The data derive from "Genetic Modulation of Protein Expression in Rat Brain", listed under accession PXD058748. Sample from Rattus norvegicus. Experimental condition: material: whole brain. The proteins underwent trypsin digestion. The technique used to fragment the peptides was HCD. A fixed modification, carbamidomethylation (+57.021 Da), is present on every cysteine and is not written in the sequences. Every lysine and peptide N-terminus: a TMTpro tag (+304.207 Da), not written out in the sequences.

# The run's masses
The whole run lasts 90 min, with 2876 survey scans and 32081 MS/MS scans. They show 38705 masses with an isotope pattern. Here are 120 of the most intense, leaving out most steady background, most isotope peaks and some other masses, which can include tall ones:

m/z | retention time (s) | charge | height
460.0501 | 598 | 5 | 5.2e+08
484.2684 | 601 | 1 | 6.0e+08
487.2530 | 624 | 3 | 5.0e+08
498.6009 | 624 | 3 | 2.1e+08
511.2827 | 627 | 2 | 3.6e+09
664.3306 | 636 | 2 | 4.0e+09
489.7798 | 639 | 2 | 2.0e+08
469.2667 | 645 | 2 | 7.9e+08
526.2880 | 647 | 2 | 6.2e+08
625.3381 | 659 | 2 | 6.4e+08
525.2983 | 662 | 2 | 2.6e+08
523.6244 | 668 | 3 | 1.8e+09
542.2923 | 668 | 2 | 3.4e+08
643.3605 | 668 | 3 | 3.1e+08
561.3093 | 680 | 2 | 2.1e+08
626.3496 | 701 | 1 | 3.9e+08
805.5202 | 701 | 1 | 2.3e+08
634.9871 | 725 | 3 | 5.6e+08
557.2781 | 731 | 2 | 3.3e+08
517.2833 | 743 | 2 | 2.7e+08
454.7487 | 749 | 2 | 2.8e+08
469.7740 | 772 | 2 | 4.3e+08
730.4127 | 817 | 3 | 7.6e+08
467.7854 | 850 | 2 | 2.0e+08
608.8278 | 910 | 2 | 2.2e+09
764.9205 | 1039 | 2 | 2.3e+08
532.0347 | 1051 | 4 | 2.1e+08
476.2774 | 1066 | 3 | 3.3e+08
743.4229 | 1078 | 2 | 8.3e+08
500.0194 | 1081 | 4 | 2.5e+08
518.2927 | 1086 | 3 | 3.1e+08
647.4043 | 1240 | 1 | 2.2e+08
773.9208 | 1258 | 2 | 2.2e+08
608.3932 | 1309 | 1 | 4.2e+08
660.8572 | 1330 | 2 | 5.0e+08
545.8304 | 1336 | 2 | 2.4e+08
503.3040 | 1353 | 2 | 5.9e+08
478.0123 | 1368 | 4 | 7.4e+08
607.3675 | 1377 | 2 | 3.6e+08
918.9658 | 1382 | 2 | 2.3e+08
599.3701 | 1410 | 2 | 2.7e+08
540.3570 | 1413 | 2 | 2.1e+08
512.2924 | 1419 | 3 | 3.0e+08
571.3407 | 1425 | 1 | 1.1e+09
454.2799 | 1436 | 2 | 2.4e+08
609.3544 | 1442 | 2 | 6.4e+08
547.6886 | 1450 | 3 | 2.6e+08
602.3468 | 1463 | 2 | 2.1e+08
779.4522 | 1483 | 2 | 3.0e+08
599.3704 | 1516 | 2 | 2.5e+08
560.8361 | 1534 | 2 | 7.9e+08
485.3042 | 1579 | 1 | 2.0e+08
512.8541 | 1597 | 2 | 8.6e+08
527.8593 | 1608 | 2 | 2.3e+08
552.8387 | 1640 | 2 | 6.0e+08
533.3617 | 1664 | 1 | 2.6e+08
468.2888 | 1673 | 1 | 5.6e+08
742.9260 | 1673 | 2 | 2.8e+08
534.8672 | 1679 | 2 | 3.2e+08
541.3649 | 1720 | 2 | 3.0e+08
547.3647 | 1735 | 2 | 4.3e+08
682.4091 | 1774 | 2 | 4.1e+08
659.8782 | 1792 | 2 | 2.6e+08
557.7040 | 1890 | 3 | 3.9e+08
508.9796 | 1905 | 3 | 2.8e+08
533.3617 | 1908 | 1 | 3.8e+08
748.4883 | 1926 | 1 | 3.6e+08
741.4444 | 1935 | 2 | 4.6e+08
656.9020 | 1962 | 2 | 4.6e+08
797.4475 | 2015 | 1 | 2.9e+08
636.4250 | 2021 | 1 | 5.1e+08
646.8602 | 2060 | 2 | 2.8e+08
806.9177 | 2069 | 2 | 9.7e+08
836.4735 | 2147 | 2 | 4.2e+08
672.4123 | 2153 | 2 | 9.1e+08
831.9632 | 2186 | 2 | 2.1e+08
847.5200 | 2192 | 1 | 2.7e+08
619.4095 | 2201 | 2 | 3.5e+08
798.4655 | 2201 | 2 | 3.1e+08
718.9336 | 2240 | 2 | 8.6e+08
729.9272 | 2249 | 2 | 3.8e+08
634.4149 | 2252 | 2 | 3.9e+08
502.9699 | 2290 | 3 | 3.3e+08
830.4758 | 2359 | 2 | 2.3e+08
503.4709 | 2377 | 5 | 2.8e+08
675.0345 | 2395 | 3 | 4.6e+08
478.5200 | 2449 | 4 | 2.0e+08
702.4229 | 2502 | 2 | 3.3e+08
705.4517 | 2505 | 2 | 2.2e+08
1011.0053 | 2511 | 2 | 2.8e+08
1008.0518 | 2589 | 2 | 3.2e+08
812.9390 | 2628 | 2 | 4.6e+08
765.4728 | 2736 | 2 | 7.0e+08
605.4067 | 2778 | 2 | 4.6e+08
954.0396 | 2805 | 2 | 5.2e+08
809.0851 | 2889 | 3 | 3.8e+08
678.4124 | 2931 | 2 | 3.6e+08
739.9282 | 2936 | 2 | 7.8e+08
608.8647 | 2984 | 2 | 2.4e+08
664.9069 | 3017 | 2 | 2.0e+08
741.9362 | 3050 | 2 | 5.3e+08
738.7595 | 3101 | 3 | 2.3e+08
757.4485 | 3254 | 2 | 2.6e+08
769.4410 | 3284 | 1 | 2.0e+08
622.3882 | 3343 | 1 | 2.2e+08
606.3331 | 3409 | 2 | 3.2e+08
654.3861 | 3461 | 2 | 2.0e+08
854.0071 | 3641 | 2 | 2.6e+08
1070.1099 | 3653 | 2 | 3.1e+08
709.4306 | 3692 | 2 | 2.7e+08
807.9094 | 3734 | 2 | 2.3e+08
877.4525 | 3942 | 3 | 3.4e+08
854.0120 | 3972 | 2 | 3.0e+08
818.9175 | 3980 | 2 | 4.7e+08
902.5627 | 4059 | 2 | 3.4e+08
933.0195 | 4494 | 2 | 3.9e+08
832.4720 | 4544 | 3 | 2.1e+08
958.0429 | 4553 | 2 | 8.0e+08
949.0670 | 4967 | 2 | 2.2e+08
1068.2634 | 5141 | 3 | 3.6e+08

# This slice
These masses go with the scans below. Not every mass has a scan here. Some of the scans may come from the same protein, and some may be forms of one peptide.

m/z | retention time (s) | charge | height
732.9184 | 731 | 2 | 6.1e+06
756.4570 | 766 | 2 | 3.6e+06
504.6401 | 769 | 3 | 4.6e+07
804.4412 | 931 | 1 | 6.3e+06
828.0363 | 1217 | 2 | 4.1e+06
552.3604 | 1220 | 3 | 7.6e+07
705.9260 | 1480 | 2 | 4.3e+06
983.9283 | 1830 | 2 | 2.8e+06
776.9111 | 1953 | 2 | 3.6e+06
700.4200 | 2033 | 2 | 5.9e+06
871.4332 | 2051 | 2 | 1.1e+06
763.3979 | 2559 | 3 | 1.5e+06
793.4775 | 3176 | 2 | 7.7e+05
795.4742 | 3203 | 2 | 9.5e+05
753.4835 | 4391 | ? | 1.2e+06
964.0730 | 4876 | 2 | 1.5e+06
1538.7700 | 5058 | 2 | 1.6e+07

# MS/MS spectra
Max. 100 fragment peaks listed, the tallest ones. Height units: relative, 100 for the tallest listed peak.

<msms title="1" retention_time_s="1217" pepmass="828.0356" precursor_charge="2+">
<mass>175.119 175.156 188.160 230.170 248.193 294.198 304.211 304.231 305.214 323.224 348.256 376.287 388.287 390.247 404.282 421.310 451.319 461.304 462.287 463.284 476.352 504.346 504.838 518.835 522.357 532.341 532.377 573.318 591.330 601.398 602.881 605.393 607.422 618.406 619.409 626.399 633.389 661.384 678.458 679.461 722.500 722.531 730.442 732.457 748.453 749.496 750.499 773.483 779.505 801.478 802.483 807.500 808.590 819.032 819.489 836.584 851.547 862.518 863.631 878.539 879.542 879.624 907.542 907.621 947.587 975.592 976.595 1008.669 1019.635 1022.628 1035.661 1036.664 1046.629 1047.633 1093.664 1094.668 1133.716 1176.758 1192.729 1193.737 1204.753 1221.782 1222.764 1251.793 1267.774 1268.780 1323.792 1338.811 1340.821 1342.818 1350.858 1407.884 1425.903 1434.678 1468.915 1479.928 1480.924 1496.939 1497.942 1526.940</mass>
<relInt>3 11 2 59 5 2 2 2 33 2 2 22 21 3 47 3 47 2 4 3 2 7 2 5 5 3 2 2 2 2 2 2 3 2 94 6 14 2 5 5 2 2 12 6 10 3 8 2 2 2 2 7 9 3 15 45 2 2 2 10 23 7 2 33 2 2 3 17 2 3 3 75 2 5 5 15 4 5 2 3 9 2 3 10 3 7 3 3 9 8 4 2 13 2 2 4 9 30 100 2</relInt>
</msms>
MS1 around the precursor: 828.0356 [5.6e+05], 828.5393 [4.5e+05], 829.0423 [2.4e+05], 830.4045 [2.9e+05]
Rank 1: VKAEPAK
Confidence in the match: 0.99
Peak annotations:
451.319	y1
522.357	y2
619.409	y3
748.453	y4
819.489	y5
1251.793	y6
626.399	y6(2+)
404.282	b1
836.584	b2
907.621	b3
1036.664	b4
518.835	b4(2+)
1133.716	b5
1204.753	b6
602.881	b6(2+)
504.346	y2-H2O
601.398	y3-H2O
730.442	y4-H2O
801.478	y5-H2O
1019.635	b4-NH3
376.287	a1
808.590	a2
879.624	a3
1008.669	a4
1176.758	a6
819.032	precursor-H2O(2+)
633.389	internal KAE
305.214	intact tag

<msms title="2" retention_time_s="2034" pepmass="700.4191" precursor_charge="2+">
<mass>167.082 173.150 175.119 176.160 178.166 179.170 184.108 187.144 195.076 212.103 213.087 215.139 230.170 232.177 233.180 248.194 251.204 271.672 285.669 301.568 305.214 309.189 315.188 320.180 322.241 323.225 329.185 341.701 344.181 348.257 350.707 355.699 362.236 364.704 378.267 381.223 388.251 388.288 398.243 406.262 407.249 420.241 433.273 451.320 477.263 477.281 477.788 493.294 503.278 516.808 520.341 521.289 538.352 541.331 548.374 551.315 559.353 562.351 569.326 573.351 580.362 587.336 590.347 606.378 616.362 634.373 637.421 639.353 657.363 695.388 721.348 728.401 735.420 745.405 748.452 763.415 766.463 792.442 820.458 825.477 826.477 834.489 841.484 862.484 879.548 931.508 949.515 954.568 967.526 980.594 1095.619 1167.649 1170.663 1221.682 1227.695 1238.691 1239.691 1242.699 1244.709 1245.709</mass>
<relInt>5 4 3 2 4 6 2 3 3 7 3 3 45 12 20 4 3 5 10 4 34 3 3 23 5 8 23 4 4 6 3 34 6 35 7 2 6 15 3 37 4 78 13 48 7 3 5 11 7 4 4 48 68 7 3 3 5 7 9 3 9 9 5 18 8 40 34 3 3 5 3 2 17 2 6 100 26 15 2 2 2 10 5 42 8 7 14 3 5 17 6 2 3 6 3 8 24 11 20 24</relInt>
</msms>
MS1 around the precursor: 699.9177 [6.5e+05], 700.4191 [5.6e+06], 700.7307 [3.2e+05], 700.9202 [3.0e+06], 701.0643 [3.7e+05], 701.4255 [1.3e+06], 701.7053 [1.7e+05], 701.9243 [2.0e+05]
Rank 1: DTIEVSK
Confidence in the match: 0.99
Peak annotations:
451.320	y1
538.352	y2
637.421	y3
766.463	y4
879.548	y5
980.594	y6
420.241	b1
521.289	b2
634.373	b3
763.415	b4
862.484	b5
949.515	b6
520.341	y2-H2O
748.452	y4-H2O
503.278	b2-H2O
616.362	b3-H2O
745.405	b4-H2O
931.508	b6-H2O
493.294	a2
606.378	a3
735.420	a4
834.489	a5
187.144	internal TI-CO
215.139	internal TI
344.181	internal TIE
305.214	intact tag

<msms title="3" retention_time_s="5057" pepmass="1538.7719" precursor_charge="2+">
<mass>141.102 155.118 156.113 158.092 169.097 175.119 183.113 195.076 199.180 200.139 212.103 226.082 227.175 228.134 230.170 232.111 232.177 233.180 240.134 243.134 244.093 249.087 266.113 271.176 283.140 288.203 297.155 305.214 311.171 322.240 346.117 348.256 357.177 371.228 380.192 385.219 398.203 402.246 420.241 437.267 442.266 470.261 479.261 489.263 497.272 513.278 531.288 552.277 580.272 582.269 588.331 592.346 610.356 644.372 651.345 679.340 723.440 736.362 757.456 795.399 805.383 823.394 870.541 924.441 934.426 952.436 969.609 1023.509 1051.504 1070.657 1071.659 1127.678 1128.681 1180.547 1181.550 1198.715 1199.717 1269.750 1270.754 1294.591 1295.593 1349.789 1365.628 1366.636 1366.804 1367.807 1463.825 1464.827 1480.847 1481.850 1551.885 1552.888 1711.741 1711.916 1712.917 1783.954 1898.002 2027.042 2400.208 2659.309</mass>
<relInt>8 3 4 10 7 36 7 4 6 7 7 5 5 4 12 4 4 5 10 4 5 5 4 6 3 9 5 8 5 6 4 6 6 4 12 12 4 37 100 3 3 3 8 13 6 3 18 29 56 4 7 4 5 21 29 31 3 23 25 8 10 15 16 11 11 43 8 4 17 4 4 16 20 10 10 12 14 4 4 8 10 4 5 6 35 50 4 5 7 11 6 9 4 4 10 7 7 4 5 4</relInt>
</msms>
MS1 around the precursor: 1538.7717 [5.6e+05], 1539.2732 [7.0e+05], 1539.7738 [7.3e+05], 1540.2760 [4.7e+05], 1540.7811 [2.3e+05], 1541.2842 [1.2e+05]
Rank 1: DCVGSEVENACANPAAGTVILLENLR
Confidence in the match: 0.99
Peak annotations:
175.119	y1
288.203	y2
402.246	y3
531.288	y4
644.372	y5
757.456	y6
870.541	y7
969.609	y8
1070.657	y9
1127.678	y10
1198.715	y11
1269.750	y12
1366.804	y13
1480.847	y14
1551.885	y15
1711.916	y16
420.241	b1
580.272	b2
679.340	b3
736.362	b4
823.394	b5
952.436	b6
1051.504	b7
1180.547	b8
1294.591	b9
1365.628	b10
158.092	y1-NH3
271.176	y2-NH3
385.219	y3-NH3
513.278	y4-H2O
1349.789	y13-NH3
1463.825	y14-NH3
805.383	b5-H2O
934.426	b6-H2O
552.277	a2
651.345	a3
795.399	a5
924.441	a6
1023.509	a7
141.102	internal PA-CO
169.097	internal PA
199.180	internal IL-CO
200.139	internal NL-CO
212.103	internal NP
226.082	internal EN-H2O
227.175	internal IL
228.134	internal NL
240.134	internal PAA
243.134	internal LE
244.093	internal EN
283.140	internal ANP
297.155	internal PAAG
346.117	internal NAC
357.177	internal LEN
371.228	internal GTVI
398.203	internal PAAGT
470.261	internal LLEN
497.272	internal PAAGTV
305.214	intact tag
1071.659	y9 isotope
1128.681	y10 isotope
1181.550	b8 isotope
1199.717	y11 isotope
1270.754	y12 isotope
1295.593	b9 isotope
1366.636	b10 isotope
1367.807	y13 isotope
1464.827	y14-NH3 isotope
1481.850	y14 isotope
1552.888	y15 isotope

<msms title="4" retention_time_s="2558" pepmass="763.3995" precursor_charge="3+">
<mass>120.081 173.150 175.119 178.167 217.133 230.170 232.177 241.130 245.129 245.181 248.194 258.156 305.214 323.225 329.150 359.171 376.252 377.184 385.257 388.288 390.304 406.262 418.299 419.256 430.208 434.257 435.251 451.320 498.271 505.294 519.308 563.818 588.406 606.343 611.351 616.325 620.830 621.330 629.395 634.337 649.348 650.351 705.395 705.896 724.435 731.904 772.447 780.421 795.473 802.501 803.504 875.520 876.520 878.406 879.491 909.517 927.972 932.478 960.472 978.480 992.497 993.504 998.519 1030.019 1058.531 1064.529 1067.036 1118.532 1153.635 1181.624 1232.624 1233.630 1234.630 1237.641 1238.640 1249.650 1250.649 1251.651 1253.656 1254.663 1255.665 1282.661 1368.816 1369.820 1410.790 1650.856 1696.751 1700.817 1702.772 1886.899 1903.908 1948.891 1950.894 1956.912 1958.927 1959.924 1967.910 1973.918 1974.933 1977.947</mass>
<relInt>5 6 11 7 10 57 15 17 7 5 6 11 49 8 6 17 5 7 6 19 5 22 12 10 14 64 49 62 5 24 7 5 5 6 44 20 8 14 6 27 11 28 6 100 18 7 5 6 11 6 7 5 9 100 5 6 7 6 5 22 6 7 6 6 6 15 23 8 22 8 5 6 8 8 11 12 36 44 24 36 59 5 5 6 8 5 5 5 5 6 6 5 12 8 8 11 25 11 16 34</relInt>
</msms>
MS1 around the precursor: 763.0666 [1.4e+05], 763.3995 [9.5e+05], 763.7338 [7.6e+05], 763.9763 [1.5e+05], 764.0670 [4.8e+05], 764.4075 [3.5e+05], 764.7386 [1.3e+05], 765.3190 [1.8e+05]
Rank 1: EAEEDTRPFNALCK
Confidence in the match: 0.99
Peak annotations:
451.320	y1
611.351	y2
724.435	y3
795.473	y4
909.517	y5
1153.635	y7
1410.790	y9
705.896	y9(2+)
927.972	y13(2+)
434.257	b1
505.294	b2
634.337	b3
878.406	b5
616.325	b3-H2O
1118.532	b7-NH3
406.262	a1
606.343	a3
359.171	internal PFN
430.208	internal PFNA
120.081	Imm-F
305.214	intact tag

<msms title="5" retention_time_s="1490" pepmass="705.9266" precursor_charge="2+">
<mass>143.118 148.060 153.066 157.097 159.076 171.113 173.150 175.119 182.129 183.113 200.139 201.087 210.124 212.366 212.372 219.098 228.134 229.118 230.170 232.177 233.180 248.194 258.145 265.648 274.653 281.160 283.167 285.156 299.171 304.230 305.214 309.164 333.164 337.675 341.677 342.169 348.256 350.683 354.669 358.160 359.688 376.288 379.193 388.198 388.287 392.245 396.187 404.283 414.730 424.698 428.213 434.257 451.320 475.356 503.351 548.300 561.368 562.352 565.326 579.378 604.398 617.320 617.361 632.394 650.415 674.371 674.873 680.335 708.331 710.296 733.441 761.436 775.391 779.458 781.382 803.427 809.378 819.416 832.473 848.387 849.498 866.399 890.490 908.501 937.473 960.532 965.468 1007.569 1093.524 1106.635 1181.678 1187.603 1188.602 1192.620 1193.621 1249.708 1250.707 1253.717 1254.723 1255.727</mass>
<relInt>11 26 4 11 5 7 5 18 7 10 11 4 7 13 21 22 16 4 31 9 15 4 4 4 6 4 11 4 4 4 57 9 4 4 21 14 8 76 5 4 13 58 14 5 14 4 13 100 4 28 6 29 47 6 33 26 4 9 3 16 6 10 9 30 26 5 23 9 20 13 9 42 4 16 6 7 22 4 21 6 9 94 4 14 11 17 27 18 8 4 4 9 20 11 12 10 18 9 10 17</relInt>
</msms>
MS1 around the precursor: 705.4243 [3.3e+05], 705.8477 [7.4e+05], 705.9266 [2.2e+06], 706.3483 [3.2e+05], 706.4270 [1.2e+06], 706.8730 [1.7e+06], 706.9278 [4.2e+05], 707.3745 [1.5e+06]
Rank 1: VVEEAQK
Confidence in the match: 0.99
Peak annotations:
451.320	y1
579.378	y2
650.415	y3
779.458	y4
908.501	y5
1007.569	y6
404.283	b1
503.351	b2
632.394	b3
761.436	b4
832.473	b5
960.532	b6
561.368	y2-H2O
562.352	y2-NH3
890.490	y5-H2O
376.288	a1
475.356	a2
604.398	a3
733.441	a4
358.160	internal VEE
305.214	intact tag

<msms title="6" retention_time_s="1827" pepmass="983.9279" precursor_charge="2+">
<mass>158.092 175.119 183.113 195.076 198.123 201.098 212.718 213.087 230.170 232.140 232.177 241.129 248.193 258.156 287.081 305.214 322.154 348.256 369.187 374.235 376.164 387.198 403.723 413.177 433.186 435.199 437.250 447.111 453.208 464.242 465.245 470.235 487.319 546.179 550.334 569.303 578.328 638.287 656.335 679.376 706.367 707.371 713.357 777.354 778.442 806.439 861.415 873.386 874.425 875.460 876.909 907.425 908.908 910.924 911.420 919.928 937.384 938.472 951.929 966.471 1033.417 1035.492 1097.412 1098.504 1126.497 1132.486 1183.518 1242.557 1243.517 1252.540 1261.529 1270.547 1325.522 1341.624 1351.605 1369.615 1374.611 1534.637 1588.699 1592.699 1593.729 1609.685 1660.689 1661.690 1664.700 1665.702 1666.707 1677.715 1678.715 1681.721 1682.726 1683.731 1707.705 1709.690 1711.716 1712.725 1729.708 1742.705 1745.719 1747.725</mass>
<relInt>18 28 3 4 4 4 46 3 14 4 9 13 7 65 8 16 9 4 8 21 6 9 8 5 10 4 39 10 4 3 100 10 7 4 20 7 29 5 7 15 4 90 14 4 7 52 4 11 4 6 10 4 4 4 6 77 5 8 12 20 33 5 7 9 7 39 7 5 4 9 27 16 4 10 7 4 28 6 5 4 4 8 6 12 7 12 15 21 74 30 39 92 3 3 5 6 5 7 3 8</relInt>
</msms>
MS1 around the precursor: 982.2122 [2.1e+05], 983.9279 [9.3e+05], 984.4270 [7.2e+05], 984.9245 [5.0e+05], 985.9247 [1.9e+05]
Rank 1: CIEVCCGSVM[Oxidation]EM[Oxidation]R
Confidence in the match: 0.99
Peak annotations:
175.119	y1
322.154	y2
465.245	b1
578.328	b2
707.371	b3
806.439	b4
966.471	b5
1126.497	b6
1183.518	b7
1270.547	b8
1369.615	b9
158.092	y1-NH3
258.156	y2-CH4SO
387.198	y3-CH4SO
433.186	y3-H2O
777.354	y7-CH4SO
937.384	y8-CH4SO
1097.412	y9-CH4SO
1325.522	y11-CH4SO
1252.540	b8-H2O
1351.605	b9-H2O
437.250	a1
550.334	a2
679.376	a3
778.442	a4
938.472	a5
1098.504	a6
1242.557	a8
1341.624	a9
951.929	precursor-CH4SO(2+)
305.214	intact tag

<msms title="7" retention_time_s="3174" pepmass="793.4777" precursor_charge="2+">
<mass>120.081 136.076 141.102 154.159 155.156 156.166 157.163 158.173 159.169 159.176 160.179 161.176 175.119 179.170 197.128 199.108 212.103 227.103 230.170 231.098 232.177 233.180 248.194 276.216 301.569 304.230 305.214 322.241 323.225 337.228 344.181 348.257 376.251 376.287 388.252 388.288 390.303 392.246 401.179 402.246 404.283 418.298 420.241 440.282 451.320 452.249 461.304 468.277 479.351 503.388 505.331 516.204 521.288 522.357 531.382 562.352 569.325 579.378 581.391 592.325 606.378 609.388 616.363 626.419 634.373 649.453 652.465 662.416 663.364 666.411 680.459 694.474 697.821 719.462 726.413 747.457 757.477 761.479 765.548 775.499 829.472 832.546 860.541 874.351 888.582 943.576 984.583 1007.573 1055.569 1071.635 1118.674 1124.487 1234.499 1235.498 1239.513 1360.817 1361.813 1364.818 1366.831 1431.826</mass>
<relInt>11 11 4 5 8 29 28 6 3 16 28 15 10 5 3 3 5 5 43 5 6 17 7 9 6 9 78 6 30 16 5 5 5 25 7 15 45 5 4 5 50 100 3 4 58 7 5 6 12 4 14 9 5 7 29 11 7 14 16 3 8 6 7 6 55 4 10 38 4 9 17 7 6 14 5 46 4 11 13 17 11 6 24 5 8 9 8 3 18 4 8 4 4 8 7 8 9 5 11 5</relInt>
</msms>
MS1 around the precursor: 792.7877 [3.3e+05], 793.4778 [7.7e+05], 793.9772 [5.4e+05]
Rank 1: VTEIIM[Oxidation]QK
Confidence in the match: 0.99
Peak annotations:
451.320	y1
579.378	y2
726.413	y3
404.283	b1
505.331	b2
634.373	b3
747.457	b4
860.541	b5
1007.573	b6
562.352	y2-NH3
662.416	y3-CH4SO
775.499	y4-CH4SO
888.582	y5-CH4SO
468.277	y5-NH3(2+)
1118.674	y7-CH4SO
616.363	b3-H2O
943.576	b6-CH4SO
1071.635	b7-CH4SO
376.287	a1
606.378	a3
719.462	a4
832.546	a5
761.479	precursor-CH4SO(2+)
344.181	internal TEI
305.214	intact tag

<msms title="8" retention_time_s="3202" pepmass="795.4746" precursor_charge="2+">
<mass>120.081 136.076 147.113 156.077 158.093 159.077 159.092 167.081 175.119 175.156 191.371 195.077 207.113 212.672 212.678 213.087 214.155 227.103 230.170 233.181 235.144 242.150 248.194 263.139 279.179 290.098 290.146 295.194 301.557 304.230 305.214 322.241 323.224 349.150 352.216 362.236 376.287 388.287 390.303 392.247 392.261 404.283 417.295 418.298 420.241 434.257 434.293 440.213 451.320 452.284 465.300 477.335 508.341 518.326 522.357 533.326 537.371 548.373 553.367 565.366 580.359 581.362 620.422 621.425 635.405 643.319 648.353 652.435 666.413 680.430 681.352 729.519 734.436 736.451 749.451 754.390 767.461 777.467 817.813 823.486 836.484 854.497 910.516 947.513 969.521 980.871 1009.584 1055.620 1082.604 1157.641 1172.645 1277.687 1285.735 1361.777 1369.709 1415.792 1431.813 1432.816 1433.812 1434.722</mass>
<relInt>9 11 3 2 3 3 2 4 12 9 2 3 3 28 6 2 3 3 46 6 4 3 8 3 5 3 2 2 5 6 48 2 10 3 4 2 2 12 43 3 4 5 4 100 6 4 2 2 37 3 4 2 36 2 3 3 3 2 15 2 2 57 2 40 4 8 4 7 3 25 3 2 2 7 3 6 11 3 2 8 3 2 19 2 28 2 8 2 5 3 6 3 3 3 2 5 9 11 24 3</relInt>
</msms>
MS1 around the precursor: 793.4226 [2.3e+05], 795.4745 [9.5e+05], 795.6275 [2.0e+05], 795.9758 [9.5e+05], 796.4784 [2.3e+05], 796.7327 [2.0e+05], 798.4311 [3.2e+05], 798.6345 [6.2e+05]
Rank 1: LYVSSDLGK
Confidence in the match: 0.99
Peak annotations:
451.320	y1
508.341	y2
621.425	y3
736.451	y4
823.486	y5
910.516	y6
1009.584	y7
1172.645	y8
418.298	b1
581.362	b2
680.430	b3
767.461	b4
854.497	b5
969.521	b6
1082.604	b7
434.293	y1-NH3
749.451	b4-H2O
836.484	b5-H2O
390.303	a1
553.367	a2
652.435	a3
235.144	internal YV-CO
263.139	internal YV
290.098	internal SSD
136.076	Imm-Y
305.214	intact tag

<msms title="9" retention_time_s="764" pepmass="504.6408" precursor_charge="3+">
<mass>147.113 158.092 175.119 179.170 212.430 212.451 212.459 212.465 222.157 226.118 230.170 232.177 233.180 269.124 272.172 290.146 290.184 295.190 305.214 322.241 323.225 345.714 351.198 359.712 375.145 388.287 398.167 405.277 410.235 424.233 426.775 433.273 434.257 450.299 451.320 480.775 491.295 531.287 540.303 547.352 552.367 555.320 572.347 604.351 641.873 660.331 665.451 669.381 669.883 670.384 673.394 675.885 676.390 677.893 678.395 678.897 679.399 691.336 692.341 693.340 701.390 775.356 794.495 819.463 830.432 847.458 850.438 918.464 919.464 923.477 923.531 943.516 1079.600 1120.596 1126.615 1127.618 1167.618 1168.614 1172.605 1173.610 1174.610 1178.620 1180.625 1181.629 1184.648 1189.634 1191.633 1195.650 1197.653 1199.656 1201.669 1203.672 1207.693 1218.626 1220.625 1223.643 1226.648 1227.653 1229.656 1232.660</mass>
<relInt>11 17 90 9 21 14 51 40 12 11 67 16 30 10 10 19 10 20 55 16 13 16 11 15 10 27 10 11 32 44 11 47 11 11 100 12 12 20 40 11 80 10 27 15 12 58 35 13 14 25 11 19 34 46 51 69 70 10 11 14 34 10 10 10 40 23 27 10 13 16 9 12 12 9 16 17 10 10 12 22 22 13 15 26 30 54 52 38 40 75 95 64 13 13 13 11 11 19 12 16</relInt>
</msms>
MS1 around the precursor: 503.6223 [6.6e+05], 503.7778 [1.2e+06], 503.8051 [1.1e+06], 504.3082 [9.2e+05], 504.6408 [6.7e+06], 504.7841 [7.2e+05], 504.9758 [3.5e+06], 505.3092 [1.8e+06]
Rank 1: QREELTK
Confidence in the match: 0.98
Peak annotations:
451.320	y1
552.367	y2
665.451	y3
794.495	y4
923.531	y5
433.273	b1
295.190	b2(2+)
359.712	b3(2+)
847.458	b4
424.233	b4(2+)
480.775	b5(2+)
572.347	b2-NH3
701.390	b3-NH3
351.198	b3-NH3(2+)
830.432	b4-NH3
943.516	b5-NH3
405.277	a1
819.463	a4
305.214	intact tag

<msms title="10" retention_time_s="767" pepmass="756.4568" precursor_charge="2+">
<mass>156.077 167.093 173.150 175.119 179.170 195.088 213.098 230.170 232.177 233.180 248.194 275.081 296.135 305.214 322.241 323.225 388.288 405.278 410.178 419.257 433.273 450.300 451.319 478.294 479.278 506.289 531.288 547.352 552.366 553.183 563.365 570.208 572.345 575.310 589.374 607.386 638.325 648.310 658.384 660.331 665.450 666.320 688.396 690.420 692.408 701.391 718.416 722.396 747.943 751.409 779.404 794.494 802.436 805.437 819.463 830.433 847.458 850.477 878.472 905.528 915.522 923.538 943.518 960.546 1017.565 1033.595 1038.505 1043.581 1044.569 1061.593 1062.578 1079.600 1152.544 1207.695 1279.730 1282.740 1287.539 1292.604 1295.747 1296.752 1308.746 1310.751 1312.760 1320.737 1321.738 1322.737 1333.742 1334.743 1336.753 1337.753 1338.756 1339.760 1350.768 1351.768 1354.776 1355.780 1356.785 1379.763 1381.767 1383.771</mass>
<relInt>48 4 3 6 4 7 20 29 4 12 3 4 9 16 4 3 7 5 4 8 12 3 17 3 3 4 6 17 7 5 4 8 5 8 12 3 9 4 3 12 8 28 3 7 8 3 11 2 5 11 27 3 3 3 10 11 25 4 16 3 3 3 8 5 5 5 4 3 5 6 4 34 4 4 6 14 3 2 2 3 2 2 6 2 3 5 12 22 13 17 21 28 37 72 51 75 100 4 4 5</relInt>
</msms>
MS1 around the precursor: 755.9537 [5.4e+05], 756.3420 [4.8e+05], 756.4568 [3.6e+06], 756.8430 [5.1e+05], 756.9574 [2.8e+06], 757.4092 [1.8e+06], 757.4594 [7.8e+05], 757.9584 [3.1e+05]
Same neutral mass as scan 9, in a different charge state and at about the same time. The peaks in common include scan 9's b1, b4, y1, y2, y3, y4 and y5.
Rank 1: QREELTK
Confidence in the match: 0.90
Peak annotations:
451.319	y1
552.366	y2
665.450	y3
794.494	y4
923.538	y5
433.273	b1
589.374	b2
718.416	b3
847.458	b4
960.546	b5
1061.593	b6
905.528	y5-H2O
572.345	b2-NH3
701.391	b3-NH3
830.433	b4-NH3
943.518	b5-NH3
1043.581	b6-H2O
1044.569	b6-NH3
405.278	a1
690.420	a3
819.463	a4
1033.595	a6
747.943	precursor-NH3(2+)
305.214	intact tag

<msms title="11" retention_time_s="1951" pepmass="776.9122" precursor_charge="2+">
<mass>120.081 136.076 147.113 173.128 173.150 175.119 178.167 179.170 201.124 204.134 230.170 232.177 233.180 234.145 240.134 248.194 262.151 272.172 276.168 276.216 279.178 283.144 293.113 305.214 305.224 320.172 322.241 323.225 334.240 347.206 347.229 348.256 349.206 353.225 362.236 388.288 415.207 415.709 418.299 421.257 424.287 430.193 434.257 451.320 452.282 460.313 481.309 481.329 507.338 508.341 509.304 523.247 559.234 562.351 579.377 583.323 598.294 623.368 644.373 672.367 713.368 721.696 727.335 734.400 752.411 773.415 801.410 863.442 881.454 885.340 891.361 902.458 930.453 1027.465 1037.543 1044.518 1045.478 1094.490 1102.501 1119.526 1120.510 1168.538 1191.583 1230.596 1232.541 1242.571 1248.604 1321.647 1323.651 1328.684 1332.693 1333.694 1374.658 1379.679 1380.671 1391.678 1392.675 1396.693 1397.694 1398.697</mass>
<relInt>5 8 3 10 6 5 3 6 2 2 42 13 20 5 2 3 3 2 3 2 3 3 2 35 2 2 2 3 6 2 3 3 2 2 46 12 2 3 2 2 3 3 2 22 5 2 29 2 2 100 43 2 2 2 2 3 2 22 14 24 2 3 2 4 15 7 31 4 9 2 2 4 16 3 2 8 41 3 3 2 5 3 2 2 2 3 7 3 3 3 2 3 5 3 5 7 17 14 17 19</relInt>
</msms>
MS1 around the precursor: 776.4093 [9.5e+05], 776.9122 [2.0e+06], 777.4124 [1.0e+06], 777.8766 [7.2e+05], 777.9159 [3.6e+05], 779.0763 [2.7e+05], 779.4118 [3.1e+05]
Rank 1: GFYEEDGK
Confidence in the match: 0.99
Peak annotations:
451.320	y1
508.341	y2
623.368	y3
752.411	y4
881.454	y5
1044.518	y6
1191.583	y7
362.236	b1
509.304	b2
672.367	b3
801.410	b4
930.453	b5
1045.478	b6
1102.501	b7
734.400	y4-H2O
863.442	y5-H2O
1027.465	b6-H2O
334.240	a1
481.309	a2
644.373	a3
773.415	a4
902.458	a5
293.113	internal YE
120.081	Imm-F
136.076	Imm-Y
305.214	intact tag

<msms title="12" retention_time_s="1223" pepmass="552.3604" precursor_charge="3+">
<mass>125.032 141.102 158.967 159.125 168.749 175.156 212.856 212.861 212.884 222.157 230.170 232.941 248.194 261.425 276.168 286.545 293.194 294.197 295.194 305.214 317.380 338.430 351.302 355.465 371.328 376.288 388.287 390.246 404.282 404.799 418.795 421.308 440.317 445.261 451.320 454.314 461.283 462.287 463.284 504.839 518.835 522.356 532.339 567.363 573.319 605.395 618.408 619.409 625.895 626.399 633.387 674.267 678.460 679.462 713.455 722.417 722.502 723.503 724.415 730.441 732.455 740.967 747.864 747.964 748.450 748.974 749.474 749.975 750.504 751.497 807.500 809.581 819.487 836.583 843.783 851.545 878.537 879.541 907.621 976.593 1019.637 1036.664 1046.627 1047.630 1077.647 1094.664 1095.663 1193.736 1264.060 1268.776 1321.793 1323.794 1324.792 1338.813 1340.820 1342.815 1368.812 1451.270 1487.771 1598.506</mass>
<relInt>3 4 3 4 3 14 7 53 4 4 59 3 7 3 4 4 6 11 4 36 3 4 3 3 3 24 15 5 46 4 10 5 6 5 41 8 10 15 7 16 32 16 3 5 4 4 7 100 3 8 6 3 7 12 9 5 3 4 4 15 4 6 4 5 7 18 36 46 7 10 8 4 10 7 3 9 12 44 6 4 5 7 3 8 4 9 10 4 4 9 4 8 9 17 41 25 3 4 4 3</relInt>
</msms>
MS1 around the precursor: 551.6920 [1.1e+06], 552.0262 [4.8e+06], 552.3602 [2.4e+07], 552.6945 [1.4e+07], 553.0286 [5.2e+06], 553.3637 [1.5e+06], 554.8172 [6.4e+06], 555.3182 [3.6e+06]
Same neutral mass as scan 1, in a different charge state and at about the same time. Shared peaks include scan 1's b4, b4(2+), y1, y2, y3, y4, y5 and y6(2+).
Rank 1: VKAEPAK
Confidence in the match: 0.99
Peak annotations:
451.320	y1
522.356	y2
619.409	y3
748.450	y4
819.487	y5
626.399	y6(2+)
404.282	b1
836.583	b2
418.795	b2(2+)
907.621	b3
454.314	b3(2+)
1036.664	b4
518.835	b4(2+)
567.363	b5(2+)
730.441	y4-H2O
1019.637	b4-NH3
376.288	a1
633.387	internal KAE
305.214	intact tag

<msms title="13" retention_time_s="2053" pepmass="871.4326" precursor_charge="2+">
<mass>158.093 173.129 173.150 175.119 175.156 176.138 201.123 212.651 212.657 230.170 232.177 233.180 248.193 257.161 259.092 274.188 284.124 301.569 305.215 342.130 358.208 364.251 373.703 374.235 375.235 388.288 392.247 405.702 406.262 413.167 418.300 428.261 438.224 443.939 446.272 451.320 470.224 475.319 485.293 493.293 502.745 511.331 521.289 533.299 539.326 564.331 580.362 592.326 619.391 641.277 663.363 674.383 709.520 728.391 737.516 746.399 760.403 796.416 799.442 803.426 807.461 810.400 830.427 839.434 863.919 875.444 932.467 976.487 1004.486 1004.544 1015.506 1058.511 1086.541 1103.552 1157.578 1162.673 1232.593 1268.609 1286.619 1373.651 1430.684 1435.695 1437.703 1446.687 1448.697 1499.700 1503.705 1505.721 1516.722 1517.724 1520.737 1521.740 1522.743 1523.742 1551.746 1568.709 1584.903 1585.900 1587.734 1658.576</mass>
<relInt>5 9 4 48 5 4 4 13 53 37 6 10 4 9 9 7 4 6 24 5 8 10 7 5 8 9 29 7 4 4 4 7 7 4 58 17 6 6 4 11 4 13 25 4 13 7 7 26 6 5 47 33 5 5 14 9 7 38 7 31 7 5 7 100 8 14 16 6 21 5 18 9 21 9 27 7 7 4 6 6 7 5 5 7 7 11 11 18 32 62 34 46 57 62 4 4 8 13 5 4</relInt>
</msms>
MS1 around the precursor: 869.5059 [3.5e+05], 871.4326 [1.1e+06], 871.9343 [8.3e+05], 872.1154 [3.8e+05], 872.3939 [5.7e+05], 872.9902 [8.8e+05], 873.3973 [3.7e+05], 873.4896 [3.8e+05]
Rank 1: SEAAM[Oxidation]EEVEATVR
Confidence in the match: 0.99
Peak annotations:
175.119	y1
274.188	y2
375.235	y3
446.272	y4
674.383	y6
803.426	y7
932.467	y8
392.247	b1
521.289	b2
592.326	b3
663.363	b4
810.400	b5
158.093	y1-NH3
257.161	y2-NH3
358.208	y3-NH3
428.261	y4-H2O
1015.506	y9-CH4SO
1086.541	y10-CH4SO
1157.578	y11-CH4SO
1286.619	y12-CH4SO
746.399	b5-CH4SO
875.444	b6-CH4SO
1004.486	b7-CH4SO
1103.552	b8-CH4SO
1232.593	b9-CH4SO
364.251	a1
493.293	a2
564.331	a3
839.434	precursor-CH4SO(2+)
305.215	intact tag

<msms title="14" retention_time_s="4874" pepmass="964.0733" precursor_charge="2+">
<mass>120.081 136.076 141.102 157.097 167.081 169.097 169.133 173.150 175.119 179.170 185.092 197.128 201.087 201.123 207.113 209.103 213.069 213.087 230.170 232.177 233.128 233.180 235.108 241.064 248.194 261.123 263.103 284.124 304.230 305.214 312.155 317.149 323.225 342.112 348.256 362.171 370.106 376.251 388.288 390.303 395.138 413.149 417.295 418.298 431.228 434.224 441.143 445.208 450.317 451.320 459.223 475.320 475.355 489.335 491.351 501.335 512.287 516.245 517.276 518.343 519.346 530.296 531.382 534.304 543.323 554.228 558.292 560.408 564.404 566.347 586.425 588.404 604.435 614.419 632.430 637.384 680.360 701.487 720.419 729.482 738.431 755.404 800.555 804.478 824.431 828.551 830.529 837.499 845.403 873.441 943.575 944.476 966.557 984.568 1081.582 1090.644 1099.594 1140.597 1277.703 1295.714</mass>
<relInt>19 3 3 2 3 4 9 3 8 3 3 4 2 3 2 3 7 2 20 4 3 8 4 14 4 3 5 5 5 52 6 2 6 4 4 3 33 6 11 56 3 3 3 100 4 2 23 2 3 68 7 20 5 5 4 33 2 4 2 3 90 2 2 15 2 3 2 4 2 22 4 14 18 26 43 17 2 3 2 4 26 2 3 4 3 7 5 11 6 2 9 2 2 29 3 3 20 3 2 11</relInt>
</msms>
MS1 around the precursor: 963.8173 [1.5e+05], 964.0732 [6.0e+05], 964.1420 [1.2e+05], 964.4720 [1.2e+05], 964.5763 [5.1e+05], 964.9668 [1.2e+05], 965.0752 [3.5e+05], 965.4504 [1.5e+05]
Rank 1: ITLPVDFVTADK
Confidence in the match: 0.99
Peak annotations:
451.320	y1
566.347	y2
637.384	y3
738.431	y4
837.499	y5
984.568	y6
1099.594	y7
1295.714	y9
418.298	b1
519.346	b2
632.430	b3
729.482	b4
828.551	b5
943.575	b6
1090.644	b7
720.419	y4-H2O
966.557	y6-H2O
1081.582	y7-H2O
1277.703	y9-H2O
501.335	b2-H2O
614.419	b3-H2O
390.303	a1
491.351	a2
604.435	a3
701.487	a4
800.555	a5
169.133	internal PV-CO
197.128	internal PV
201.123	internal VT
235.108	internal DF-CO
263.103	internal DF
312.155	internal PVD
362.171	internal VDF
459.223	internal PVDF
558.292	internal PVDFV
120.081	Imm-F
305.214	intact tag

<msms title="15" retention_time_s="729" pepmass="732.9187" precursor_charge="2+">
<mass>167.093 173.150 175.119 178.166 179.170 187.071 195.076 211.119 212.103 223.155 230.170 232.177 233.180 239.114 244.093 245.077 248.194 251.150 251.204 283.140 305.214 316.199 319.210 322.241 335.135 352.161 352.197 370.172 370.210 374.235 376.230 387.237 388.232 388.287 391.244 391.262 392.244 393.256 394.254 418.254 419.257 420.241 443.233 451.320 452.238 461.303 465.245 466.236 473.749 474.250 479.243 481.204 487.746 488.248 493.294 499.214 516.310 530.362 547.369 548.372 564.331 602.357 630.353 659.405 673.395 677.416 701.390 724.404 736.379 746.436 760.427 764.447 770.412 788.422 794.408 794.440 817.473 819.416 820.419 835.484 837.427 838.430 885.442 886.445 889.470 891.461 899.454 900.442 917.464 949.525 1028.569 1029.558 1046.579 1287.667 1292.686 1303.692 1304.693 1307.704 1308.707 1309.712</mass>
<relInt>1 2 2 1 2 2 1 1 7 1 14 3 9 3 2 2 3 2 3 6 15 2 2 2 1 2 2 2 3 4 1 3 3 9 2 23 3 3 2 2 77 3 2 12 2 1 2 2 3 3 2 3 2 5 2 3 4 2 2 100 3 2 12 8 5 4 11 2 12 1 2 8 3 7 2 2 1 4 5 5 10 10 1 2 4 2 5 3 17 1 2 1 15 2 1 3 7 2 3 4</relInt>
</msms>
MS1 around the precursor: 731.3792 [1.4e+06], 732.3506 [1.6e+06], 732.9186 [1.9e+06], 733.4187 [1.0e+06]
Rank 1: NPNASEPK
Confidence in the match: 0.99
Peak annotations:
451.320	y1
548.372	y2
677.416	y3
764.447	y4
835.484	y5
949.525	y6
1046.579	y7
419.257	b1
516.310	b2
630.353	b3
701.390	b4
788.422	b5
917.464	b6
530.362	y2-H2O
659.405	y3-H2O
746.436	y4-H2O
817.473	y5-H2O
1028.569	y7-H2O
1029.558	y7-NH3
770.412	b5-H2O
899.454	b6-H2O
900.442	b6-NH3
391.262	a1
602.357	a3
673.395	a4
760.427	a5
889.470	a6
724.404	precursor-NH3(2+)
212.103	internal PN
283.140	internal PNA
370.172	internal PNAS
499.214	internal PNASE
305.214	intact tag

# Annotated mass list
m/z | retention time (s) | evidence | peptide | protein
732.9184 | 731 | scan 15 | NPNASEPK | Atp1a1
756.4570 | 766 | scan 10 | QREELTK | Kif21a
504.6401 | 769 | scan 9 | QREELTK | Kif21a
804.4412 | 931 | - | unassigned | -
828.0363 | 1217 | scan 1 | VKAEPAK | Pgk1
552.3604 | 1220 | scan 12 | VKAEPAK | Pgk1
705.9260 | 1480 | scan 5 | VVEEAQK | Cttnbp2
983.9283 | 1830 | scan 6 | CIEVCCGSVM[Oxidation]EM[Oxidation]R | Atp1a1
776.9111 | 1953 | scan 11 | GFYEEDGK | Kndc1
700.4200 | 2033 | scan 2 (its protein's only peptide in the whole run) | DTIEVSK | Lrp1 (rests on one peptide)
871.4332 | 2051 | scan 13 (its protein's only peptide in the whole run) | SEAAM[Oxidation]EEVEATVR | Hscb (rests on one peptide)
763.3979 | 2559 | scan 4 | EAEEDTRPFNALCK | Kndc1
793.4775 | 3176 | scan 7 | VTEIIM[Oxidation]QK | Kif21a
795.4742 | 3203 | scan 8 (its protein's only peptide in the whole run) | LYVSSDLGK | Sorcs2 (rests on one peptide)
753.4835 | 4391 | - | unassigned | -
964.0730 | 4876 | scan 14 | ITLPVDFVTADK | Pgk1
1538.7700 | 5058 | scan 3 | DCVGSEVENACANPAAGTVILLENLR | Pgk1

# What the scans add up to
- Scans 1, 3, 12 and 14: 3 peptides of Phosphoglycerate kinase 1 (Pgk1, P16617). These scans cover residues 98-123, 140-146 and 280-291 of its 417 residues.
- Scans 4 and 11: 2 peptides of Kinase non-catalytic C-lobe domain-containing protein 1 (Kndc1, D4A8Q2). These scans cover residues 10-17 and 1382-1395 of its 1742 residues.
- Scans 6 and 15: 2 peptides of Sodium/potassium-transporting ATPase subunit alpha-1 (Atp1a1, P06685). These scans cover residues 459-471 and 495-502 of its 1023 residues.
- Scans 7, 9 and 10: 2 peptides of Kinesin-like protein KIF21A (Kif21a, D3ZCG2). These scans cover residues 932-939 and 955-961 of its 1672 residues.